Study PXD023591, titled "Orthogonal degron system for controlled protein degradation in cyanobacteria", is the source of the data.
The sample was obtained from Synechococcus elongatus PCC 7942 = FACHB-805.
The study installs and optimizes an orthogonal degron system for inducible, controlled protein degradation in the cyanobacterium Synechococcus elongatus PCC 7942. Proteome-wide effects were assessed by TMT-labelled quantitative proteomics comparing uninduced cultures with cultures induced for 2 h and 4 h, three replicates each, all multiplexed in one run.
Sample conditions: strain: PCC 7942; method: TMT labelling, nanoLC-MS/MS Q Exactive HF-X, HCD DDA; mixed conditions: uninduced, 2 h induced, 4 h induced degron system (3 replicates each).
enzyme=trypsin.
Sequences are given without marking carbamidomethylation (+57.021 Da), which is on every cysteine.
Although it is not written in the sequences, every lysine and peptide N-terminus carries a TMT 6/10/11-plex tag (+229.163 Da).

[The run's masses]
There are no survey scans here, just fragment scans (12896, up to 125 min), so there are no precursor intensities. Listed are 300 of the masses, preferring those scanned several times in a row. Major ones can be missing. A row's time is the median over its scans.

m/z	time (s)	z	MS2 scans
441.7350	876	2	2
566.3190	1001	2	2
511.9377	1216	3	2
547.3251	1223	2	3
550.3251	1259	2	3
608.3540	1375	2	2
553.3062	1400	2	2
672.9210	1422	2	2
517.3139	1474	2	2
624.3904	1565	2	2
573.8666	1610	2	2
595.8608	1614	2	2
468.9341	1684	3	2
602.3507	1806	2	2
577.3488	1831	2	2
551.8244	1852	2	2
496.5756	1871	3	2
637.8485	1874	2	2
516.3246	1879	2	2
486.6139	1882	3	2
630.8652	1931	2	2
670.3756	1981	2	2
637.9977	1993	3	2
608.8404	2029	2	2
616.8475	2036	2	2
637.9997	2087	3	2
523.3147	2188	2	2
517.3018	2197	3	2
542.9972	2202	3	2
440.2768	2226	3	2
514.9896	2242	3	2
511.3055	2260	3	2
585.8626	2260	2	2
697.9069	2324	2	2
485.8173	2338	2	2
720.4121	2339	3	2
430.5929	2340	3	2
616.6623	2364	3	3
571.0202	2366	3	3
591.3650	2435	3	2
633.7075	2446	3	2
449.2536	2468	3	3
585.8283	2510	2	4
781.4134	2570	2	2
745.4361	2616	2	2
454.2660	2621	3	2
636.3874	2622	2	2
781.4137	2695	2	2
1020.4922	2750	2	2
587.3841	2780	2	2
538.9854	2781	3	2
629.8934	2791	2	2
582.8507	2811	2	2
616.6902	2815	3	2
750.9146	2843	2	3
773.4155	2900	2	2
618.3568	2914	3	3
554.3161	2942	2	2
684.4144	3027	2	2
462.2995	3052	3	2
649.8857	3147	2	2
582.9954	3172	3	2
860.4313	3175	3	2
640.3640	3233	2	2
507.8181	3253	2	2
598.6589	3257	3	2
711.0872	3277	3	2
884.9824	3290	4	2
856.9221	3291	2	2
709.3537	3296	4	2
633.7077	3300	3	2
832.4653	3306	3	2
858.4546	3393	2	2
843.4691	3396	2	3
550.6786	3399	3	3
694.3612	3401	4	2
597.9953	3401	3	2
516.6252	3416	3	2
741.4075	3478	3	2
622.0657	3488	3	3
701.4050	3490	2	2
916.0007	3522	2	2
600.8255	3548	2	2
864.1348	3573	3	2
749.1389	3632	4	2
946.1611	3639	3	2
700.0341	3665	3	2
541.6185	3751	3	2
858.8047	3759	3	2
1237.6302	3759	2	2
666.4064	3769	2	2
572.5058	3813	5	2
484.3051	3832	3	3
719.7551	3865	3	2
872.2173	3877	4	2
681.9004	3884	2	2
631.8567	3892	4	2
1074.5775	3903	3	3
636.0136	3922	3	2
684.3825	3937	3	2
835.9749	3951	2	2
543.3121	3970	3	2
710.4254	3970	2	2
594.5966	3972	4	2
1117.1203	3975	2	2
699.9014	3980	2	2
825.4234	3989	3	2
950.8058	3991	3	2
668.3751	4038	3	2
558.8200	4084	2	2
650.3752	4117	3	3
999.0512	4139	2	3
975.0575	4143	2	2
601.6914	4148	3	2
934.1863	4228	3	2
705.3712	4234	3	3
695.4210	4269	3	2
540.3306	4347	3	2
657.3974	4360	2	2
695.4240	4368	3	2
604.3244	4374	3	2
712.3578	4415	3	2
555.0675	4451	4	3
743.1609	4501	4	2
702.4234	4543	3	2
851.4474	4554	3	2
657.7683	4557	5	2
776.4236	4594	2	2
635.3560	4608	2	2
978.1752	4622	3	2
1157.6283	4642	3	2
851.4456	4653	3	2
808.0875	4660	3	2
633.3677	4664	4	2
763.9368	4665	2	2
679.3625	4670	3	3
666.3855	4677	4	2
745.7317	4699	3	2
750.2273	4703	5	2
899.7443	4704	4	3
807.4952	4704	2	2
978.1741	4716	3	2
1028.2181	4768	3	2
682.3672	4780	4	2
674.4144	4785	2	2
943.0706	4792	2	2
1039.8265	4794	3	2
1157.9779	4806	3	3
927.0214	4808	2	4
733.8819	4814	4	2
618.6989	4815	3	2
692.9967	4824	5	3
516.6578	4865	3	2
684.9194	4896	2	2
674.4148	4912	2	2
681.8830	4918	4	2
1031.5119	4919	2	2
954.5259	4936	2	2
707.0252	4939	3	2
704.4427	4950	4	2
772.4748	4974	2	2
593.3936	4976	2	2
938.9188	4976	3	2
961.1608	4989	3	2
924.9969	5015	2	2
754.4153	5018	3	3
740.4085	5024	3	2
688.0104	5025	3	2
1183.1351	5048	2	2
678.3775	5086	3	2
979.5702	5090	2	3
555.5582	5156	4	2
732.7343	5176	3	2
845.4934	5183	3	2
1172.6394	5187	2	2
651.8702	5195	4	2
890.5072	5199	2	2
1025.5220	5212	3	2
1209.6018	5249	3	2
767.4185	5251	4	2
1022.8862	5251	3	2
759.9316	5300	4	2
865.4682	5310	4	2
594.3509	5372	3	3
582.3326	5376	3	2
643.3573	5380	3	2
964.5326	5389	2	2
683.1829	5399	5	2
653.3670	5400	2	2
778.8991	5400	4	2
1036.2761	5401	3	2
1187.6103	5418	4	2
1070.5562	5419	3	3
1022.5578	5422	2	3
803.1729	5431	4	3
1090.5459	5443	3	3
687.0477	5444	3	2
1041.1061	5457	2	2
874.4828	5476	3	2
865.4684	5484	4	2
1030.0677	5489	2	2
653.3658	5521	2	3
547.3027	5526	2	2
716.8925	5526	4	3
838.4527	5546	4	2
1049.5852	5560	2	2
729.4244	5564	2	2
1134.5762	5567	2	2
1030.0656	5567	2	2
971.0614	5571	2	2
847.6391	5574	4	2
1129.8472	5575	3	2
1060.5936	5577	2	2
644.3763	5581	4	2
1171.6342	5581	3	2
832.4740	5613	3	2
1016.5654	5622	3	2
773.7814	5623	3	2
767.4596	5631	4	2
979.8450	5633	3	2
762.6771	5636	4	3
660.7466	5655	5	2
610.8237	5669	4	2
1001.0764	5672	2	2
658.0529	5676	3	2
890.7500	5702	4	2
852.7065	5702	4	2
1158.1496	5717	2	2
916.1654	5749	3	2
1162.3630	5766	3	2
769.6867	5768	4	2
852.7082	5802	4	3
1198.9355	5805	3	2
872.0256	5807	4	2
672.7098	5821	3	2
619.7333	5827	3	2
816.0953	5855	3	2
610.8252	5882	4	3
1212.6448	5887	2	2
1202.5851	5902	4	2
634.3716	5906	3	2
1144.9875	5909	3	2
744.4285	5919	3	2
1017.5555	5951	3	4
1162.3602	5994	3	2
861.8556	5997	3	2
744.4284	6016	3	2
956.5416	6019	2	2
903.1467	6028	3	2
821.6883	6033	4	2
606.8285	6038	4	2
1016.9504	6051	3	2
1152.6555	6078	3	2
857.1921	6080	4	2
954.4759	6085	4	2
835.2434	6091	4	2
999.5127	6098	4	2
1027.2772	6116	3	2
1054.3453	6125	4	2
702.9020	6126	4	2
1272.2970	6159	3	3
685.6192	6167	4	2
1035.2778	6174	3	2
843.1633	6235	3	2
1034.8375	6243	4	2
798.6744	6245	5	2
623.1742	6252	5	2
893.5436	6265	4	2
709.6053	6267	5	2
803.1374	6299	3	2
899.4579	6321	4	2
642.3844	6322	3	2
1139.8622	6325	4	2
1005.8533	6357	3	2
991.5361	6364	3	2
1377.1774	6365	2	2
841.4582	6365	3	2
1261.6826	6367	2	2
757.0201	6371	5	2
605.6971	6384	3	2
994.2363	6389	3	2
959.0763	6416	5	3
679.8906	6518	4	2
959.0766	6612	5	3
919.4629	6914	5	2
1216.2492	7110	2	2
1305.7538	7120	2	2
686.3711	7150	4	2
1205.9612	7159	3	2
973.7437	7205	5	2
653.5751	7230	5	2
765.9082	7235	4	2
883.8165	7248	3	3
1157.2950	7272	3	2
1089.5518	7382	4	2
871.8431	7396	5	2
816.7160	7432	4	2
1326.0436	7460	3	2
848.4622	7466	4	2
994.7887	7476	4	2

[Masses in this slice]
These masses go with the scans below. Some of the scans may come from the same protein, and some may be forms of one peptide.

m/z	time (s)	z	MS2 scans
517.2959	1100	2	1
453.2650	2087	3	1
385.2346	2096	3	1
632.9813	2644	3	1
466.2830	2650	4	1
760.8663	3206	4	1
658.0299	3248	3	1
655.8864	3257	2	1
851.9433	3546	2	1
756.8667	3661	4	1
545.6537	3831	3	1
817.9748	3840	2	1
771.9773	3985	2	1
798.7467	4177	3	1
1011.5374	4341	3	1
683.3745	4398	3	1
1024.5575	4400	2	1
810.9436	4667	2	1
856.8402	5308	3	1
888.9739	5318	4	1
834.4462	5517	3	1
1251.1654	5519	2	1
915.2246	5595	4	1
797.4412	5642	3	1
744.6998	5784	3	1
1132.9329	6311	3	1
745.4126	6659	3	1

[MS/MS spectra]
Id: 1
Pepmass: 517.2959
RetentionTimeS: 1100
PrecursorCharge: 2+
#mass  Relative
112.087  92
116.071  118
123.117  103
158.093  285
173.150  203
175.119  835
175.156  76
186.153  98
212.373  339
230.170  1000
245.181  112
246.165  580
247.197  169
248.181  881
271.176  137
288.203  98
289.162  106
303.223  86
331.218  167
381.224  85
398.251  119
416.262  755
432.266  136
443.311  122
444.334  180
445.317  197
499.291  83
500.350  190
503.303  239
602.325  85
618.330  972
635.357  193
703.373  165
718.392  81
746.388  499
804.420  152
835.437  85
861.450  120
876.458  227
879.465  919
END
Ions assigned:
175.119  y1
288.203  y2
416.262  y3
602.325  y5
703.373  y6
331.218  b1
432.266  b2
503.303  b3
618.330  b4
746.388  b5
158.093  y1-17
271.176  y2-17
398.251  y3-18
303.223  a1
718.392  a5
112.087  Imm-R-17
230.170  tag ion
Suggested sequence: TTADQIR (0.99)
From: GMP synthase [glutamine-hydrolyzing] (guaA, Q5N2F8)

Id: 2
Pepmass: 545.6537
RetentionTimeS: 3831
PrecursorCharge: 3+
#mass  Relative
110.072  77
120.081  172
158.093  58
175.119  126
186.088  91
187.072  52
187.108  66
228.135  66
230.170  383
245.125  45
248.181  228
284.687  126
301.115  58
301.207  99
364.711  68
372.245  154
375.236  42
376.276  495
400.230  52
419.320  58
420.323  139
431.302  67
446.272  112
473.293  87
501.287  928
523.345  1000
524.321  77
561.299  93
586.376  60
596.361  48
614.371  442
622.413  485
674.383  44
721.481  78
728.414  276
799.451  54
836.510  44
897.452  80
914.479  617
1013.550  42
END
Ions assigned:
376.276  y1
523.345  y2
622.413  y3
721.481  y4
836.510  y5
301.207  b1
372.245  b2
501.287  b3
614.371  b4
728.414  b5
799.451  b6
914.479  b7
1013.550  b8
596.361  b4-18
897.452  b7-17
473.293  a3
586.376  a4
158.093  internal-NA-28
186.088  internal-NA
187.072  internal-AD
228.135  internal-IN
301.115  internal-NAD
120.081  Imm-F
230.170  tag ion
Suggested sequence: AAEINADVVFK (0.99)
From: Uridylate kinase (pyrH, Q31QY1)

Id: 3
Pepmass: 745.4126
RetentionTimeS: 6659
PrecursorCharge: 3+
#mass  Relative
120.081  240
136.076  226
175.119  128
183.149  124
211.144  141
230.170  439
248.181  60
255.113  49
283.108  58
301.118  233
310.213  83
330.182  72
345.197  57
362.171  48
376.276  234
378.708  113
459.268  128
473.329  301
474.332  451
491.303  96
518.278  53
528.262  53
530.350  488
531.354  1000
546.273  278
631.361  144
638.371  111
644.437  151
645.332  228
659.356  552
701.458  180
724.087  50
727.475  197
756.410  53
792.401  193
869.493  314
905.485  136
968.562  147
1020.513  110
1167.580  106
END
Ions assigned:
175.119  y1
459.268  y4
645.332  y6
792.401  y7
905.485  y8
1020.513  y9
1167.580  y10
345.197  b1
546.273  b3
659.356  b4
756.410  b5
869.493  b6
968.562  b7
528.262  b3-18
518.278  a3
631.361  a4
310.213  internal-PIV
362.171  internal-VFD
120.081  Imm-F
230.170  tag ion
Suggested sequence: DNSIPIVVFDLFGEGNIR (0.90)
From: Uridylate kinase (pyrH, Q31QY1)

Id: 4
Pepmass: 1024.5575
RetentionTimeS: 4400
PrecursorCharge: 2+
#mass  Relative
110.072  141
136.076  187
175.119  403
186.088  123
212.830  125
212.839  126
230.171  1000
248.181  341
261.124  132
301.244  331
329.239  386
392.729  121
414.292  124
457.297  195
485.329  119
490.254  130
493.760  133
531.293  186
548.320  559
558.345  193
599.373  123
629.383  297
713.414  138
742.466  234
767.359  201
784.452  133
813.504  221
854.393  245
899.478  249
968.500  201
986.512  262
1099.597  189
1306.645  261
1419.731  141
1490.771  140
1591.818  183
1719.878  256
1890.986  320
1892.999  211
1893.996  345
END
Ions assigned:
175.119  y1
548.320  y4
1306.645  y11
1419.731  y12
1490.771  y13
1591.818  y14
1719.878  y15
329.239  b1
457.297  b2
558.345  b3
629.383  b4
742.466  b5
813.504  b6
531.293  y4-17
301.244  a1
261.124  internal-PY
136.076  Imm-Y
230.171  tag ion
Suggested sequence: VQTAIAMQEVAEPYIR (0.99)
From: Uridylate kinase (pyrH, Q31QY1)

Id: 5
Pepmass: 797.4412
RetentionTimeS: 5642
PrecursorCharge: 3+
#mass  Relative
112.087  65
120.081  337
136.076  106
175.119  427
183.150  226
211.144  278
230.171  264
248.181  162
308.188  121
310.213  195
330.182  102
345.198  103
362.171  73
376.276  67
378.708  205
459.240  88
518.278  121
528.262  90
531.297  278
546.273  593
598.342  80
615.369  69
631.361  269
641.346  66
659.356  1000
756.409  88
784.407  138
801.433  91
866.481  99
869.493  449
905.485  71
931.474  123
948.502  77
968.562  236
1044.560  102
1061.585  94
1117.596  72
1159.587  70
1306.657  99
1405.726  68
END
Against scan 3, the neutral mass is about 156.09 Da heavier. Recurring here: scan 3's b1, b3, b4, b5, b6, b7 and y1. Shifted by that mass: scan 3's y6 to 801.433 (y7 here), y7 to 948.502 (y8 here), y8 to 1061.585 (y9 here).
Ions assigned:
175.119  y1
615.369  y5
308.188  y5^2
801.433  y7
948.502  y8
1061.585  y9
531.297  y9^2
866.481  y15^2
345.198  b1
459.240  b2
546.273  b3
659.356  b4
756.409  b5
869.493  b6
968.562  b7
598.342  y5-17
784.407  y7-17
931.474  y8-17
1044.560  y9-17
1159.587  y10-17
1306.657  y11-17
1405.726  y12-17
528.262  b3-18
641.346  b4-18
518.278  a3
631.361  a4
183.150  internal-IP-28
211.144  internal-IP
310.213  internal-PIV
362.171  internal-VFD
112.087  Imm-R-17
120.081  Imm-F
230.171  tag ion
Suggested sequence: DNSIPIVVFDLFGEGNIRR (0.99)
From: Uridylate kinase (pyrH, Q31QY1)

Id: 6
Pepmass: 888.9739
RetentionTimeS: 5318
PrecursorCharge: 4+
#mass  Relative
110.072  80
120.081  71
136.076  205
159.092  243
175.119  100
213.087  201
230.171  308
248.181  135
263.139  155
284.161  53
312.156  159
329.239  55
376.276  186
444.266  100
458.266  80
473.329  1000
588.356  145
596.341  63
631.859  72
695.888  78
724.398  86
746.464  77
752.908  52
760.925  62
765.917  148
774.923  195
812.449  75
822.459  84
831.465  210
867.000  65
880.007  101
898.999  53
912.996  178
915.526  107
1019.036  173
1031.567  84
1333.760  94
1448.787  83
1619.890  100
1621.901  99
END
Ions assigned:
376.276  y1
473.329  y2
588.356  y3
915.526  b6
458.266  b6^2
596.341  b8^2
631.859  b9^2
695.888  b10^2
724.398  b11^2
774.923  b12^2
831.465  b13^2
912.996  b14^2
1019.036  b16^2
765.917  b12-18^2
822.459  b13-18^2
213.087  internal-PD
312.156  internal-PDV
120.081  Imm-F
136.076  Imm-Y
230.171  tag ion
Suggested sequence: RLGPFDYLAQGTLYPDVIESADTNVDPK (0.90)
From: GMP synthase [glutamine-hydrolyzing] (guaA, Q5N2F8)

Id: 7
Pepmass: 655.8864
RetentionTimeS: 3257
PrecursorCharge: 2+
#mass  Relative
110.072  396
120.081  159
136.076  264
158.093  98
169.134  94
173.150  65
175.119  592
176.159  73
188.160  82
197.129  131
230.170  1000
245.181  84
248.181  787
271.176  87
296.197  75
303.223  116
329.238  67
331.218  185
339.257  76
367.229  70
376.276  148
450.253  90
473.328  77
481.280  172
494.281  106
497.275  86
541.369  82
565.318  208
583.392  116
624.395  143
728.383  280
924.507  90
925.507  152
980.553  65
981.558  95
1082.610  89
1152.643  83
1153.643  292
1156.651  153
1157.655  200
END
Ions assigned:
175.119  y1
583.392  y5
980.553  y8
331.218  b1
494.281  b2
565.318  b3
728.383  b4
924.507  b6
158.093  y1-17
271.176  y2-17
303.223  a1
296.197  internal-PVV
136.076  Imm-Y
230.170  tag ion
Suggested sequence: TYAYPVVLR (0.99)
From: GMP synthase [glutamine-hydrolyzing] (guaA, Q5N2F8)

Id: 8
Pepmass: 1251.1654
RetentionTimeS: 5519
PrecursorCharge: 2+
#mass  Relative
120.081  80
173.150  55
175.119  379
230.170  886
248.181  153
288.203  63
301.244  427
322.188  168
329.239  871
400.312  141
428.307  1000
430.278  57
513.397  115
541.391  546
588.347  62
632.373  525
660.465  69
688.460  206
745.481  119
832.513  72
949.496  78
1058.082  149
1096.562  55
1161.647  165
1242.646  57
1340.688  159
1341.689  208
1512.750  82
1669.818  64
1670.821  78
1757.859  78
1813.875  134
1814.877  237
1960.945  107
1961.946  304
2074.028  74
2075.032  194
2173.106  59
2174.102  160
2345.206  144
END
Ions assigned:
175.119  y1
288.203  y2
430.278  y4
632.373  y6
949.496  y9
1096.562  y10
1340.688  y12
1669.818  y16
1813.875  y18
1960.945  y19
2074.028  y20
2173.106  y21
329.239  b1
428.307  b2
541.391  b3
688.460  b4
745.481  b5
832.513  b6
1161.647  b10
301.244  a1
400.312  a2
513.397  a3
660.465  a4
1242.646  prec-17^2
120.081  Imm-F
230.170  tag ion
1341.689  y12 iso1
1670.821  y16 iso1
1814.877  y18 iso1
Suggested sequence: VVIFGSGTGNPFFTTDTTAALR (0.99)
From: Uridylate kinase (pyrH, Q31QY1)

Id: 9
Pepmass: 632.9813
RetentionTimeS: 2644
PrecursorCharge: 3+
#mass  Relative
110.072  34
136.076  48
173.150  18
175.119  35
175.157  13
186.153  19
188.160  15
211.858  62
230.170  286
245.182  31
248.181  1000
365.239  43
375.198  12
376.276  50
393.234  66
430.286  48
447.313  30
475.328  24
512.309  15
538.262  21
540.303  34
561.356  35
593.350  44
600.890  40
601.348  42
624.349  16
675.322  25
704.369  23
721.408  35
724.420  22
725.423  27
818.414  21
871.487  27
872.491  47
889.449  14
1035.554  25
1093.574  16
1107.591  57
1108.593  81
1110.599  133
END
Ions assigned:
175.119  y1
375.198  y3
538.262  y4
675.322  y5
430.286  b2
593.350  b3
721.408  b4
1107.591  b8
110.072  Imm-H
136.076  Imm-Y
230.170  tag ion
Suggested sequence: SLYQLTGDDHYAER (0.90)
From: Phycocyanobilin lyase subunit alpha (cpcE, Q44115)

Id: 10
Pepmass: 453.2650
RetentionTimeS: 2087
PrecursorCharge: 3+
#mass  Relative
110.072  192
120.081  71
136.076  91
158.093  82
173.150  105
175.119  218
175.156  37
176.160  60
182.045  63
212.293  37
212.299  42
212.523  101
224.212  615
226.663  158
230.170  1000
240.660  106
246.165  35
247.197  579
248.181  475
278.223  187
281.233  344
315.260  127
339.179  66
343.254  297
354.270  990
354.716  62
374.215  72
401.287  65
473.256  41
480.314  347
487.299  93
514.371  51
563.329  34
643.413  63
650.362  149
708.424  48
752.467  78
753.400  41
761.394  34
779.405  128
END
Ions assigned:
175.119  y1
374.215  y3
487.299  y4
650.362  y5
779.405  y6
343.254  b1
480.314  b2
240.660  b2^2
708.424  b4
354.716  b4^2
158.093  y1-17
761.394  y6-18
315.260  a1
110.072  Imm-H
136.076  Imm-Y
230.170  tag ion
Suggested sequence: IHVEYIQAR (0.99)
From: GMP synthase [glutamine-hydrolyzing] (guaA, Q5N2F8)

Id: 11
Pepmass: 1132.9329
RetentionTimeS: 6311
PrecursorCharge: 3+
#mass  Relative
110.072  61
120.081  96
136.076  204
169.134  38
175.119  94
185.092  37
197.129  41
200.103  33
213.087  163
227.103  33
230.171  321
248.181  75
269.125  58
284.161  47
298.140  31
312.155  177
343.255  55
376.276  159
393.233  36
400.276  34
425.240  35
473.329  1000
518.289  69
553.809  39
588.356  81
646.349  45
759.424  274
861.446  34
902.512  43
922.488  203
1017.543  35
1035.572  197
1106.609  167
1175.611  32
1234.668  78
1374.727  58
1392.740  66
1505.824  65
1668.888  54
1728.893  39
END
Against scan 6, the neutral mass is about 156.09 Da lighter. Shared peaks include that scan's y1, y2 and y3. Moved by the same mass: scan 6's b6 to 759.424 (b5 here).
Ions assigned:
376.276  y1
473.329  y2
588.356  y3
902.512  y6
1017.543  y7
1175.611  y9
1728.893  y14
343.255  b1
400.276  b2
759.424  b5
922.488  b6
1035.572  b7
1106.609  b8
1234.668  b9
1392.740  b11
1505.824  b12
1668.888  b13
1374.727  b11-18
185.092  internal-PD-28
200.103  internal-AQ
213.087  internal-PD
312.155  internal-PDV
425.240  internal-PDVI
120.081  Imm-F
136.076  Imm-Y
230.171  tag ion
Suggested sequence: LGPFDYLAQGTLYPDVIESADTNVDPK (0.99)
From: GMP synthase [glutamine-hydrolyzing] (guaA, Q5N2F8)

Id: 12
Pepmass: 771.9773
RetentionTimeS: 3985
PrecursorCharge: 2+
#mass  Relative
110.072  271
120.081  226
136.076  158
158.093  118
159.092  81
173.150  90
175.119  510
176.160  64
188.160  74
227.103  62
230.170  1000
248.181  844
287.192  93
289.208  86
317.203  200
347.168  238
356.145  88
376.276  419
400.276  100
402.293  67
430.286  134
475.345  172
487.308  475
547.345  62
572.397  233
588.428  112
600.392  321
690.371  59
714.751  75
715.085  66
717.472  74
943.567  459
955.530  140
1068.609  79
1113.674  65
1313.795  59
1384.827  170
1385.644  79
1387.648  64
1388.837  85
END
Ions assigned:
376.276  y1
475.345  y2
588.428  y3
717.472  y4
943.567  y6
1113.674  y8
317.203  b1
430.286  b2
487.308  b3
600.392  b4
955.530  b7
1068.609  b8
289.208  a1
402.293  a2
572.397  a4
356.145  internal-PEE
230.170  tag ion
Suggested sequence: SLGLPEEIVK (0.99)
From: GMP synthase [glutamine-hydrolyzing] (guaA, Q5N2F8)

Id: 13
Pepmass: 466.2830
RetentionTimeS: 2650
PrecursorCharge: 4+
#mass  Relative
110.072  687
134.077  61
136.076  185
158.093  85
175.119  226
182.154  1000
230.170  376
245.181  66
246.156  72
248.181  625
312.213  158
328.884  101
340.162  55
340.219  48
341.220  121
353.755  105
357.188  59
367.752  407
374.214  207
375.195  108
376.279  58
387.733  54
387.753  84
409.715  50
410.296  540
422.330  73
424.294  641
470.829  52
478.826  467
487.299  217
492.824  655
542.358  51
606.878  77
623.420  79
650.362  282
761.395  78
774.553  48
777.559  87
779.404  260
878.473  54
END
Against scan 10, the neutral mass is about 504.33 Da heavier. Shared peaks include that scan's y1, y3, y4, y5 and y6. Moved by the same mass, divided by the ion's charge: that scan's b2^2 to 492.824 (b4^2 here), b4^2 to 606.878 (b6^2 here).
Ions assigned:
175.119  y1
246.156  y2
374.214  y3
487.299  y4
650.362  y5
779.404  y6
878.473  y7
367.752  b2^2
424.294  b3^2
492.824  b4^2
328.884  b4^3
542.358  b5^2
606.878  b6^2
158.093  y1-17
357.188  y3-17
761.395  y6-18
110.072  Imm-H
136.076  Imm-Y
230.170  tag ion
Suggested sequence: FKIHVEYIQAR (0.99)
From: GMP synthase [glutamine-hydrolyzing] (guaA, Q5N2F8)

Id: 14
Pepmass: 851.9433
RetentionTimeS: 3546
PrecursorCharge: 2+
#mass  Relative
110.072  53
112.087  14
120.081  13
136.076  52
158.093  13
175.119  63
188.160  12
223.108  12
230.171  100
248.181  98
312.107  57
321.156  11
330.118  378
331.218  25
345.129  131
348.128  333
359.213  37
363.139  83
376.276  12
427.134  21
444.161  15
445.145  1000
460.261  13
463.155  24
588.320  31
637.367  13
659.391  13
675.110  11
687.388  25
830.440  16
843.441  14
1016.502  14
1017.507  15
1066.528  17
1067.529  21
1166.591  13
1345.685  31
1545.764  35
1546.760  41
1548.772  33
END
Ions assigned:
175.119  y1
637.367  y5
1016.502  y8
359.213  b1
460.261  b2
588.320  b3
687.388  b4
1066.528  b7
158.093  y1-17
321.156  y2-17
331.218  a1
659.391  a4
843.441  prec-17^2
112.087  Imm-R-17
136.076  Imm-Y
230.171  tag ion
1017.507  y8 iso1
1067.529  b7 iso1
Suggested sequence: ETQVYSEVLSYR (0.90)
From: GMP synthase [glutamine-hydrolyzing] (guaA, Q5N2F8)

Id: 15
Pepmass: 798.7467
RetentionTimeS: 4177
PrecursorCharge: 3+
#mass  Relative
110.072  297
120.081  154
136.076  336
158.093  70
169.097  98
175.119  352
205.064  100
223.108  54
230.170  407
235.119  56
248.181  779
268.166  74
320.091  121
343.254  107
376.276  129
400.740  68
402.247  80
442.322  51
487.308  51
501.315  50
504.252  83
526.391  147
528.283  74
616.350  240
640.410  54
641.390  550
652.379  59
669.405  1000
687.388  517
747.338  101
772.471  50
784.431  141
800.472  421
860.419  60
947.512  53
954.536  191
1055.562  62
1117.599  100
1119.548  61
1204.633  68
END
Ions assigned:
175.119  y1
402.247  y3
501.315  y4
669.405  y6
784.431  y7
954.536  y9
1117.599  y10
1204.633  y11
343.254  b1
487.308  b3
616.350  b4
687.388  b5
800.472  b6
947.512  b7
1119.548  b9
158.093  y1-17
652.379  y6-17
1055.562  b9-64
169.097  internal-PA
205.064  internal-M(ox)G
268.166  internal-PAV
320.091  internal-M(ox)GD
136.076  Imm-Y
230.170  tag ion
Suggested sequence: LSGEALM(ox)GDASYGIDPAVVQR (0.99)
From: Uridylate kinase (pyrH, Q31QY1)

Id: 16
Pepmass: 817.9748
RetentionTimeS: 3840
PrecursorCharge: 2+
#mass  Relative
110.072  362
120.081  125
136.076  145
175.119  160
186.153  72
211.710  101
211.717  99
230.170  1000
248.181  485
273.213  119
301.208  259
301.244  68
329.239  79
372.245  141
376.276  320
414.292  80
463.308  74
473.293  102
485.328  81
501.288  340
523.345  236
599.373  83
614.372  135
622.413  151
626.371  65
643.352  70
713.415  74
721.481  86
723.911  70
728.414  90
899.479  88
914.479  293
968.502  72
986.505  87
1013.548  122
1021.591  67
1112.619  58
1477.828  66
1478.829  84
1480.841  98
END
The same neutral mass as scan 2, in a different charge state and at about the same time. The peaks in common include scan 2's b4, b5, b7, b8, y1, y2, y3 and y4.
Ions assigned:
376.276  y1
523.345  y2
622.413  y3
721.481  y4
1021.591  y7
301.208  b1
372.245  b2
501.288  b3
614.372  b4
728.414  b5
914.479  b7
1013.548  b8
1112.619  b9
273.213  a1
473.293  a3
120.081  Imm-F
230.170  tag ion
Suggested sequence: AAEINADVVFK (0.99)
From: Uridylate kinase (pyrH, Q31QY1)

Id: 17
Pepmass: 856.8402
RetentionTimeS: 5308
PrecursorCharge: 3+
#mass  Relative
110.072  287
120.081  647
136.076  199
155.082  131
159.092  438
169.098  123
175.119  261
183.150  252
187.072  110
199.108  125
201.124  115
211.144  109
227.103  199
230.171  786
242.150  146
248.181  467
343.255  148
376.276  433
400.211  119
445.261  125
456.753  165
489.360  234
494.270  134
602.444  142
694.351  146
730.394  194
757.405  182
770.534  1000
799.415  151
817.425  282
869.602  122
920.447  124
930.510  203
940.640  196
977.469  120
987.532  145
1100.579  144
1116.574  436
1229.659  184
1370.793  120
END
Ions assigned:
376.276  y1
489.360  y2
602.444  y3
770.534  y5
869.602  y6
940.640  y7
730.394  b5
817.425  b6
930.510  b7
987.532  b8
1116.574  b9
1229.659  b10
799.415  b6-18
230.171  tag ion
Suggested sequence: EAATQSLGELQATVAVPALLK (0.99)
From: Phycocyanobilin lyase subunit alpha (cpcE, Q44115)

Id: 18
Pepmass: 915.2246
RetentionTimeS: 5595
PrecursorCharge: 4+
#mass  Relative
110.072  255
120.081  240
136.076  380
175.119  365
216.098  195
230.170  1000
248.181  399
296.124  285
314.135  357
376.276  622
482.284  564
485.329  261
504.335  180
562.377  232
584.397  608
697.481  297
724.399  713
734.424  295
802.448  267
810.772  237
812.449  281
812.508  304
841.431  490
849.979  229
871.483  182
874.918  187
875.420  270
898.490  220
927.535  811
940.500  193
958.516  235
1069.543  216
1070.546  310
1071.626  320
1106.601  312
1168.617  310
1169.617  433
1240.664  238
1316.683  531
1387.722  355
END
Ions assigned:
376.276  y1
562.377  y3
734.424  y5
871.483  y6
958.516  y7
874.918  y14^2
485.329  b3
584.397  b4
697.481  b5
812.508  b6
927.535  b7
1240.664  b10
940.500  y7-18
296.124  internal-DPT-18
314.135  internal-DPT
110.072  Imm-H
230.170  tag ion
875.420  y14^2 iso1
Suggested sequence: AALVIDDPTDLLTNVEPGSTMWMSHGDSVK (0.90)
From: GMP synthase [glutamine-hydrolyzing] (guaA, Q5N2F8)

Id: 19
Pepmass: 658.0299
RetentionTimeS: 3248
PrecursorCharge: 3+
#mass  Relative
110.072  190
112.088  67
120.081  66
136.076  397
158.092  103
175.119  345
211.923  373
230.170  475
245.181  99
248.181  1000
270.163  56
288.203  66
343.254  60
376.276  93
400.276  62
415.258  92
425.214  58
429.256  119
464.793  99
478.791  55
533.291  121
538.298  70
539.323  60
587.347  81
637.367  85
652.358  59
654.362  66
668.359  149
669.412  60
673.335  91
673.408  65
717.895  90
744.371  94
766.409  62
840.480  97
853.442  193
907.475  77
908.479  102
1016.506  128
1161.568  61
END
Compared with scan 14, this peptide measures about 269.20 Da heavier. Recurring here: that scan's y1, y5 and y8.
Ions assigned:
175.119  y1
425.214  y3
538.298  y4
637.367  y5
766.409  y6
853.442  y7
1016.506  y8
343.254  b1
429.256  b5^2
478.791  b6^2
668.359  b9^2
717.895  b10^2
158.092  y1-17
840.480  b5-17
652.358  prec-17^3
112.088  Imm-R-17
136.076  Imm-Y
230.170  tag ion
Suggested sequence: IRETQVYSEVLSYR (0.99)
From: GMP synthase [glutamine-hydrolyzing] (guaA, Q5N2F8)

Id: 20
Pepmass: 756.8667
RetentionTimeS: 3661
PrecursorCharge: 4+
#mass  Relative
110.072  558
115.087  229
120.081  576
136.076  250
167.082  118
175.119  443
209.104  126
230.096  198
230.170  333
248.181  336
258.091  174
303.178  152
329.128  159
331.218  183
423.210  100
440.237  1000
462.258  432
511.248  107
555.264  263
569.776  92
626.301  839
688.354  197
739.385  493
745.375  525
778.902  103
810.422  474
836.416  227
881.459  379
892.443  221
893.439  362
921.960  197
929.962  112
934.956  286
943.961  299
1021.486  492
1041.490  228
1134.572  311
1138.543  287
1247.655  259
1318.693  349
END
Ions assigned:
175.119  y1
303.178  y2
440.237  y3
555.264  y4
626.301  y5
739.385  y6
810.422  y7
881.459  y8
1041.490  y9
1138.543  y10
569.776  y10^2
331.218  b1
462.258  b2
688.354  b4
745.375  b5
892.443  b6
1021.486  b7
1134.572  b8
1247.655  b9
1318.693  b10
778.902  b12^2
836.416  b13^2
893.439  b14^2
943.961  b15^2
423.210  y3-17
934.956  b15-18^2
209.104  internal-AH
230.096  internal-PC-28
258.091  internal-PC
329.128  internal-PCA
110.072  Imm-H
120.081  Imm-F
230.170  tag ion
Suggested sequence: TMPEGFELLAHTDNTPCAAIADHQR (0.99)
From: GMP synthase [glutamine-hydrolyzing] (guaA, Q5N2F8)

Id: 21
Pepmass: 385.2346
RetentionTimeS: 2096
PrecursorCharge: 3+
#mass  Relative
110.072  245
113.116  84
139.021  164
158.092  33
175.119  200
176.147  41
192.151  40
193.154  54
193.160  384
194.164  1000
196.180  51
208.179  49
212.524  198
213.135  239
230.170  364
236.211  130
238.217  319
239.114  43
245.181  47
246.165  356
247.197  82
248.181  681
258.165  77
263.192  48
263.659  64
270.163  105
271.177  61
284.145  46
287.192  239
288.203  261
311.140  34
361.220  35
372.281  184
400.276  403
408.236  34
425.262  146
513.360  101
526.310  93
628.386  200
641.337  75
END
Ions assigned:
175.119  y1
288.203  y2
425.262  y3
213.135  y3^2
526.310  y4
263.659  y4^2
641.337  y5
287.192  b1
400.276  b2
513.360  b3
628.386  b4
158.092  y1-17
271.177  y2-17
408.236  y3-17
372.281  a2
110.072  Imm-H
230.170  tag ion
Suggested sequence: GLLDTHLR (0.99)
From: Phycocyanobilin lyase subunit alpha (cpcE, Q44115)

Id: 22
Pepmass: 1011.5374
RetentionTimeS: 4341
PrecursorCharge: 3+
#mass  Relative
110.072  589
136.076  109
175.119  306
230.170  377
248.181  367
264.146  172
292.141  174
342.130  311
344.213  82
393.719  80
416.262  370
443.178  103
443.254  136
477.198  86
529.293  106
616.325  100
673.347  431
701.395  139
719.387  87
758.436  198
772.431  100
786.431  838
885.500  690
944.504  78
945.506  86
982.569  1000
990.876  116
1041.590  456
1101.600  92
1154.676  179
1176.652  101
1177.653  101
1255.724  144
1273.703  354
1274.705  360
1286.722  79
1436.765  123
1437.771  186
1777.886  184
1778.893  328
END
Ions assigned:
175.119  y1
416.262  y3
701.395  y6
772.431  y7
982.569  y9
1176.652  y11
1273.703  y12
1436.765  y13
1777.886  y16
344.213  b1
529.293  b3
616.325  b4
673.347  b5
786.431  b6
885.500  b7
1041.590  b9
1154.676  b10
1255.724  b11
758.436  a6
292.141  internal-PGH
342.130  internal-PED
443.178  internal-TPED
110.072  Imm-H
136.076  Imm-Y
230.170  tag ion
1177.653  y11 iso1
1274.705  y12 iso1
1437.771  y13 iso1
1778.893  y16 iso1
Suggested sequence: NANSGIVVGITPEDYPGHPLAGIDLQR (0.98)
From: Uncharacterized FAD-dependent dehydrogenase (Synpcc7942_1262, Q31NS7)

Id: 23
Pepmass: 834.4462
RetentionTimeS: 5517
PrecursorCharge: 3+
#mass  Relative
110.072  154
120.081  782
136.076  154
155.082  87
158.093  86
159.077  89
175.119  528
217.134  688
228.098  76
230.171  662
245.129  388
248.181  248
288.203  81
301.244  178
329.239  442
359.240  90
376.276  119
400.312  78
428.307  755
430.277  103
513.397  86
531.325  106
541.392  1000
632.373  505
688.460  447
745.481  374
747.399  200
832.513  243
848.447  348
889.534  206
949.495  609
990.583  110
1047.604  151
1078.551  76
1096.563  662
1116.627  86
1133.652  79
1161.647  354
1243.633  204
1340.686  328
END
Same neutral mass as scan 8, in a different charge state and at about the same time. Shared peaks include scan 8's b10, y1, y2, y4, y6, y9, y10 and y12.
Ions assigned:
175.119  y1
288.203  y2
359.240  y3
430.277  y4
531.325  y5
632.373  y6
747.399  y7
848.447  y8
949.495  y9
1096.563  y10
1243.633  y11
1340.686  y12
329.239  b1
428.307  b2
541.392  b3
688.460  b4
745.481  b5
832.513  b6
889.534  b7
990.583  b8
1047.604  b9
1161.647  b10
158.093  y1-17
1078.551  y10-18
301.244  a1
400.312  a2
513.397  a3
1133.652  a10
159.077  internal-GT
217.134  internal-PF-28
245.129  internal-PF
120.081  Imm-F
230.171  tag ion
Suggested sequence: VVIFGSGTGNPFFTTDTTAALR (0.99)
From: Uridylate kinase (pyrH, Q31QY1)

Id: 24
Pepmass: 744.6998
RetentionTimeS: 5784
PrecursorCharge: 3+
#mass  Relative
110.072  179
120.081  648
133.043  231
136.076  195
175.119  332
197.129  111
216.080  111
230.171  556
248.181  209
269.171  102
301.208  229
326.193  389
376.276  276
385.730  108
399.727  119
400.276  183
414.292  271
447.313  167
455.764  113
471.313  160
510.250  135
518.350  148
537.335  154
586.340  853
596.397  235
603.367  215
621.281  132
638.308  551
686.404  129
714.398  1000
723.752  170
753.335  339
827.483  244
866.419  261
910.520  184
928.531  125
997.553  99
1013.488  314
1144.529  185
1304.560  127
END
Ions assigned:
175.119  y1
510.250  y4
638.308  y5
753.335  y6
866.419  y7
1013.488  y8
1144.529  y9
1304.560  y10
301.208  b1
414.292  b2
471.313  b3
586.340  b4
714.398  b5
827.483  b6
928.531  b7
621.281  y5-17
910.520  b7-18
686.404  a5
120.081  Imm-F
133.043  Imm-C(cam)
230.171  tag ion
Suggested sequence: AIGDQLTCMFIDQGFMR (0.99)
From: GMP synthase [glutamine-hydrolyzing] (guaA, Q5N2F8)

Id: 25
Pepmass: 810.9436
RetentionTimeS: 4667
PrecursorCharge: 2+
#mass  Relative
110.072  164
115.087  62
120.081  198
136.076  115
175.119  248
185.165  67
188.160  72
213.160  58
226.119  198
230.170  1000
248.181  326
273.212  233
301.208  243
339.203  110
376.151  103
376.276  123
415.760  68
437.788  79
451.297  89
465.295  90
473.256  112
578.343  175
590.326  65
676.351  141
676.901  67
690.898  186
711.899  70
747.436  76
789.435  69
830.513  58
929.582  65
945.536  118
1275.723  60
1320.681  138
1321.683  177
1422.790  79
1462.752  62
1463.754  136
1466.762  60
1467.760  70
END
Ions assigned:
175.119  y1
590.326  y5
945.536  y8
1320.681  y11
301.208  b1
676.351  b4
789.435  b5
273.212  a1
376.151  internal-PYD
136.076  Imm-Y
230.170  tag ion
1321.683  y11 iso1
Suggested sequence: APYDLLETISNR (0.90)
From: GMP synthase [glutamine-hydrolyzing] (guaA, Q5N2F8)
Another precursor seems to contribute: QDKVPEPQILVIFGATGDLTQRK/4 at m/z 810.98, with y1 376.276, b2 473.256, b3 830.513, b4 929.582, y10 1275.723, y11 1422.790

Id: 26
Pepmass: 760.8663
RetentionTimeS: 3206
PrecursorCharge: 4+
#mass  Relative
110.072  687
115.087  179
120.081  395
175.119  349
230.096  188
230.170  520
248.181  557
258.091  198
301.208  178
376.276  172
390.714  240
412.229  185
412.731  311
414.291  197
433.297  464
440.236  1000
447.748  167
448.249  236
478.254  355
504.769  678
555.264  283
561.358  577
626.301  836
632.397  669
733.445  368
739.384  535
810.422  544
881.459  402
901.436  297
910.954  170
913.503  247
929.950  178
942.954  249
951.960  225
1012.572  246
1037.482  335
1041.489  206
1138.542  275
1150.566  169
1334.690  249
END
Against scan 20, this peptide measures about 16.00 Da heavier. Recurring here: scan 20's y3, y4, y5, y6, y7, y8, y9 and y10. Shifted by that mass, divided by the ion's charge: that scan's b2 to 478.254, b7 to 1037.482, b8 to 1150.566, b10 to 1334.690, b14^2 to 901.436.
Ions assigned:
175.119  y1
440.236  y3
555.264  y4
626.301  y5
739.384  y6
810.422  y7
881.459  y8
1041.489  y9
1138.542  y10
478.254  b2
1037.482  b7
1150.566  b8
1334.690  b10
901.436  b14^2
951.960  b15^2
942.954  b15-18^2
230.096  internal-PC-28
258.091  internal-PC
110.072  Imm-H
120.081  Imm-F
230.170  tag ion
Suggested sequence: TM(ox)PEGFELLAHTDNTPCAAIADHQR (0.99)
From: GMP synthase [glutamine-hydrolyzing] (guaA, Q5N2F8)

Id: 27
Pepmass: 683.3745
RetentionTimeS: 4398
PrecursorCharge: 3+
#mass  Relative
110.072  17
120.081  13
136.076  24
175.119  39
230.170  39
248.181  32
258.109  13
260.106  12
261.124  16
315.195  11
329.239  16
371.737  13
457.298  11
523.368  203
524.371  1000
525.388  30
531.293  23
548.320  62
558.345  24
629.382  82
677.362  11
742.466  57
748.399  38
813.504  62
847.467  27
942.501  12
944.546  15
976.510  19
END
The same neutral mass as scan 4, in a different charge state and at about the same time. Shared peaks include scan 4's b1, b2, b3, b4, b5, b6, y1 and y4.
Ions assigned:
175.119  y1
548.320  y4
677.362  y5
748.399  y6
847.467  y7
976.510  y8
329.239  b1
457.298  b2
558.345  b3
629.382  b4
742.466  b5
813.504  b6
944.546  b7
531.293  y4-17
136.076  Imm-Y
230.170  tag ion
Suggested sequence: VQTAIAMQEVAEPYIR (0.99)
From: Uridylate kinase (pyrH, Q31QY1)

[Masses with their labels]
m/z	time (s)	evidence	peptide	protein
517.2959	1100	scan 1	TTADQIR	guaA
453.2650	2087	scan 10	IHVEYIQAR	guaA
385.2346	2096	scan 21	GLLDTHLR	cpcE
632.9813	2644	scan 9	SLYQLTGDDHYAER	cpcE
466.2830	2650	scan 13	FKIHVEYIQAR	guaA
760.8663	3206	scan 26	TM(ox)PEGFELLAHTDNTPCAAIADHQR	guaA
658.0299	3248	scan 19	IRETQVYSEVLSYR	guaA
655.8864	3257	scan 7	TYAYPVVLR	guaA
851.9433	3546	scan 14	ETQVYSEVLSYR	guaA
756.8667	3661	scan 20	TMPEGFELLAHTDNTPCAAIADHQR	guaA
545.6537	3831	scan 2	AAEINADVVFK	pyrH
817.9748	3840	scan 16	AAEINADVVFK	pyrH
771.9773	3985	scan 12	SLGLPEEIVK	guaA
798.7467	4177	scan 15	LSGEALM(ox)GDASYGIDPAVVQR	pyrH
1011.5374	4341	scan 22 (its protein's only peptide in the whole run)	NANSGIVVGITPEDYPGHPLAGIDLQR	Uncharacterized FAD-dependent dehydrogenase (Q31NS7) (rests on one peptide)
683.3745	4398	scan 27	VQTAIAMQEVAEPYIR	pyrH
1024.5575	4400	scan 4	VQTAIAMQEVAEPYIR	pyrH
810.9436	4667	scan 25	APYDLLETISNR	guaA
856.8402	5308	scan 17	EAATQSLGELQATVAVPALLK	cpcE
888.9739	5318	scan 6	RLGPFDYLAQGTLYPDVIESADTNVDPK	guaA
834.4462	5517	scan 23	VVIFGSGTGNPFFTTDTTAALR	pyrH
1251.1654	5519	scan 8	VVIFGSGTGNPFFTTDTTAALR	pyrH
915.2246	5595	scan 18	AALVIDDPTDLLTNVEPGSTMWMSHGDSVK	guaA
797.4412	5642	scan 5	DNSIPIVVFDLFGEGNIRR	pyrH
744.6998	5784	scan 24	AIGDQLTCMFIDQGFMR	guaA
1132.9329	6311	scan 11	LGPFDYLAQGTLYPDVIESADTNVDPK	guaA
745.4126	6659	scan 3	DNSIPIVVFDLFGEGNIR	pyrH

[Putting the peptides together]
- Scans 1, 6, 7, 10, 11, 12, 13, 14, 18, 19, 20, 24, 25 and 26: 13 peptides of GMP synthase [glutamine-hydrolyzing] (guaA, Q5N2F8). These scans cover residues 38-58, 122-176, 253-269, 284-294, 328-355, 399-408, 474-482 and 497-508 of its 534 residues.
- Scans 2, 3, 4, 5, 8, 15, 16, 23 and 27: 6 peptides of Uridylate kinase (pyrH, Q31QY1). These scans cover residues 10-30, 98-113, 125-157 and 204-222 of its 240 residues.
- Scans 9, 17 and 21: 3 peptides of Phycocyanobilin lyase subunit alpha (cpcE, Q44115). These scans cover residues 101-121, 180-193 and 241-248 of its 273 residues.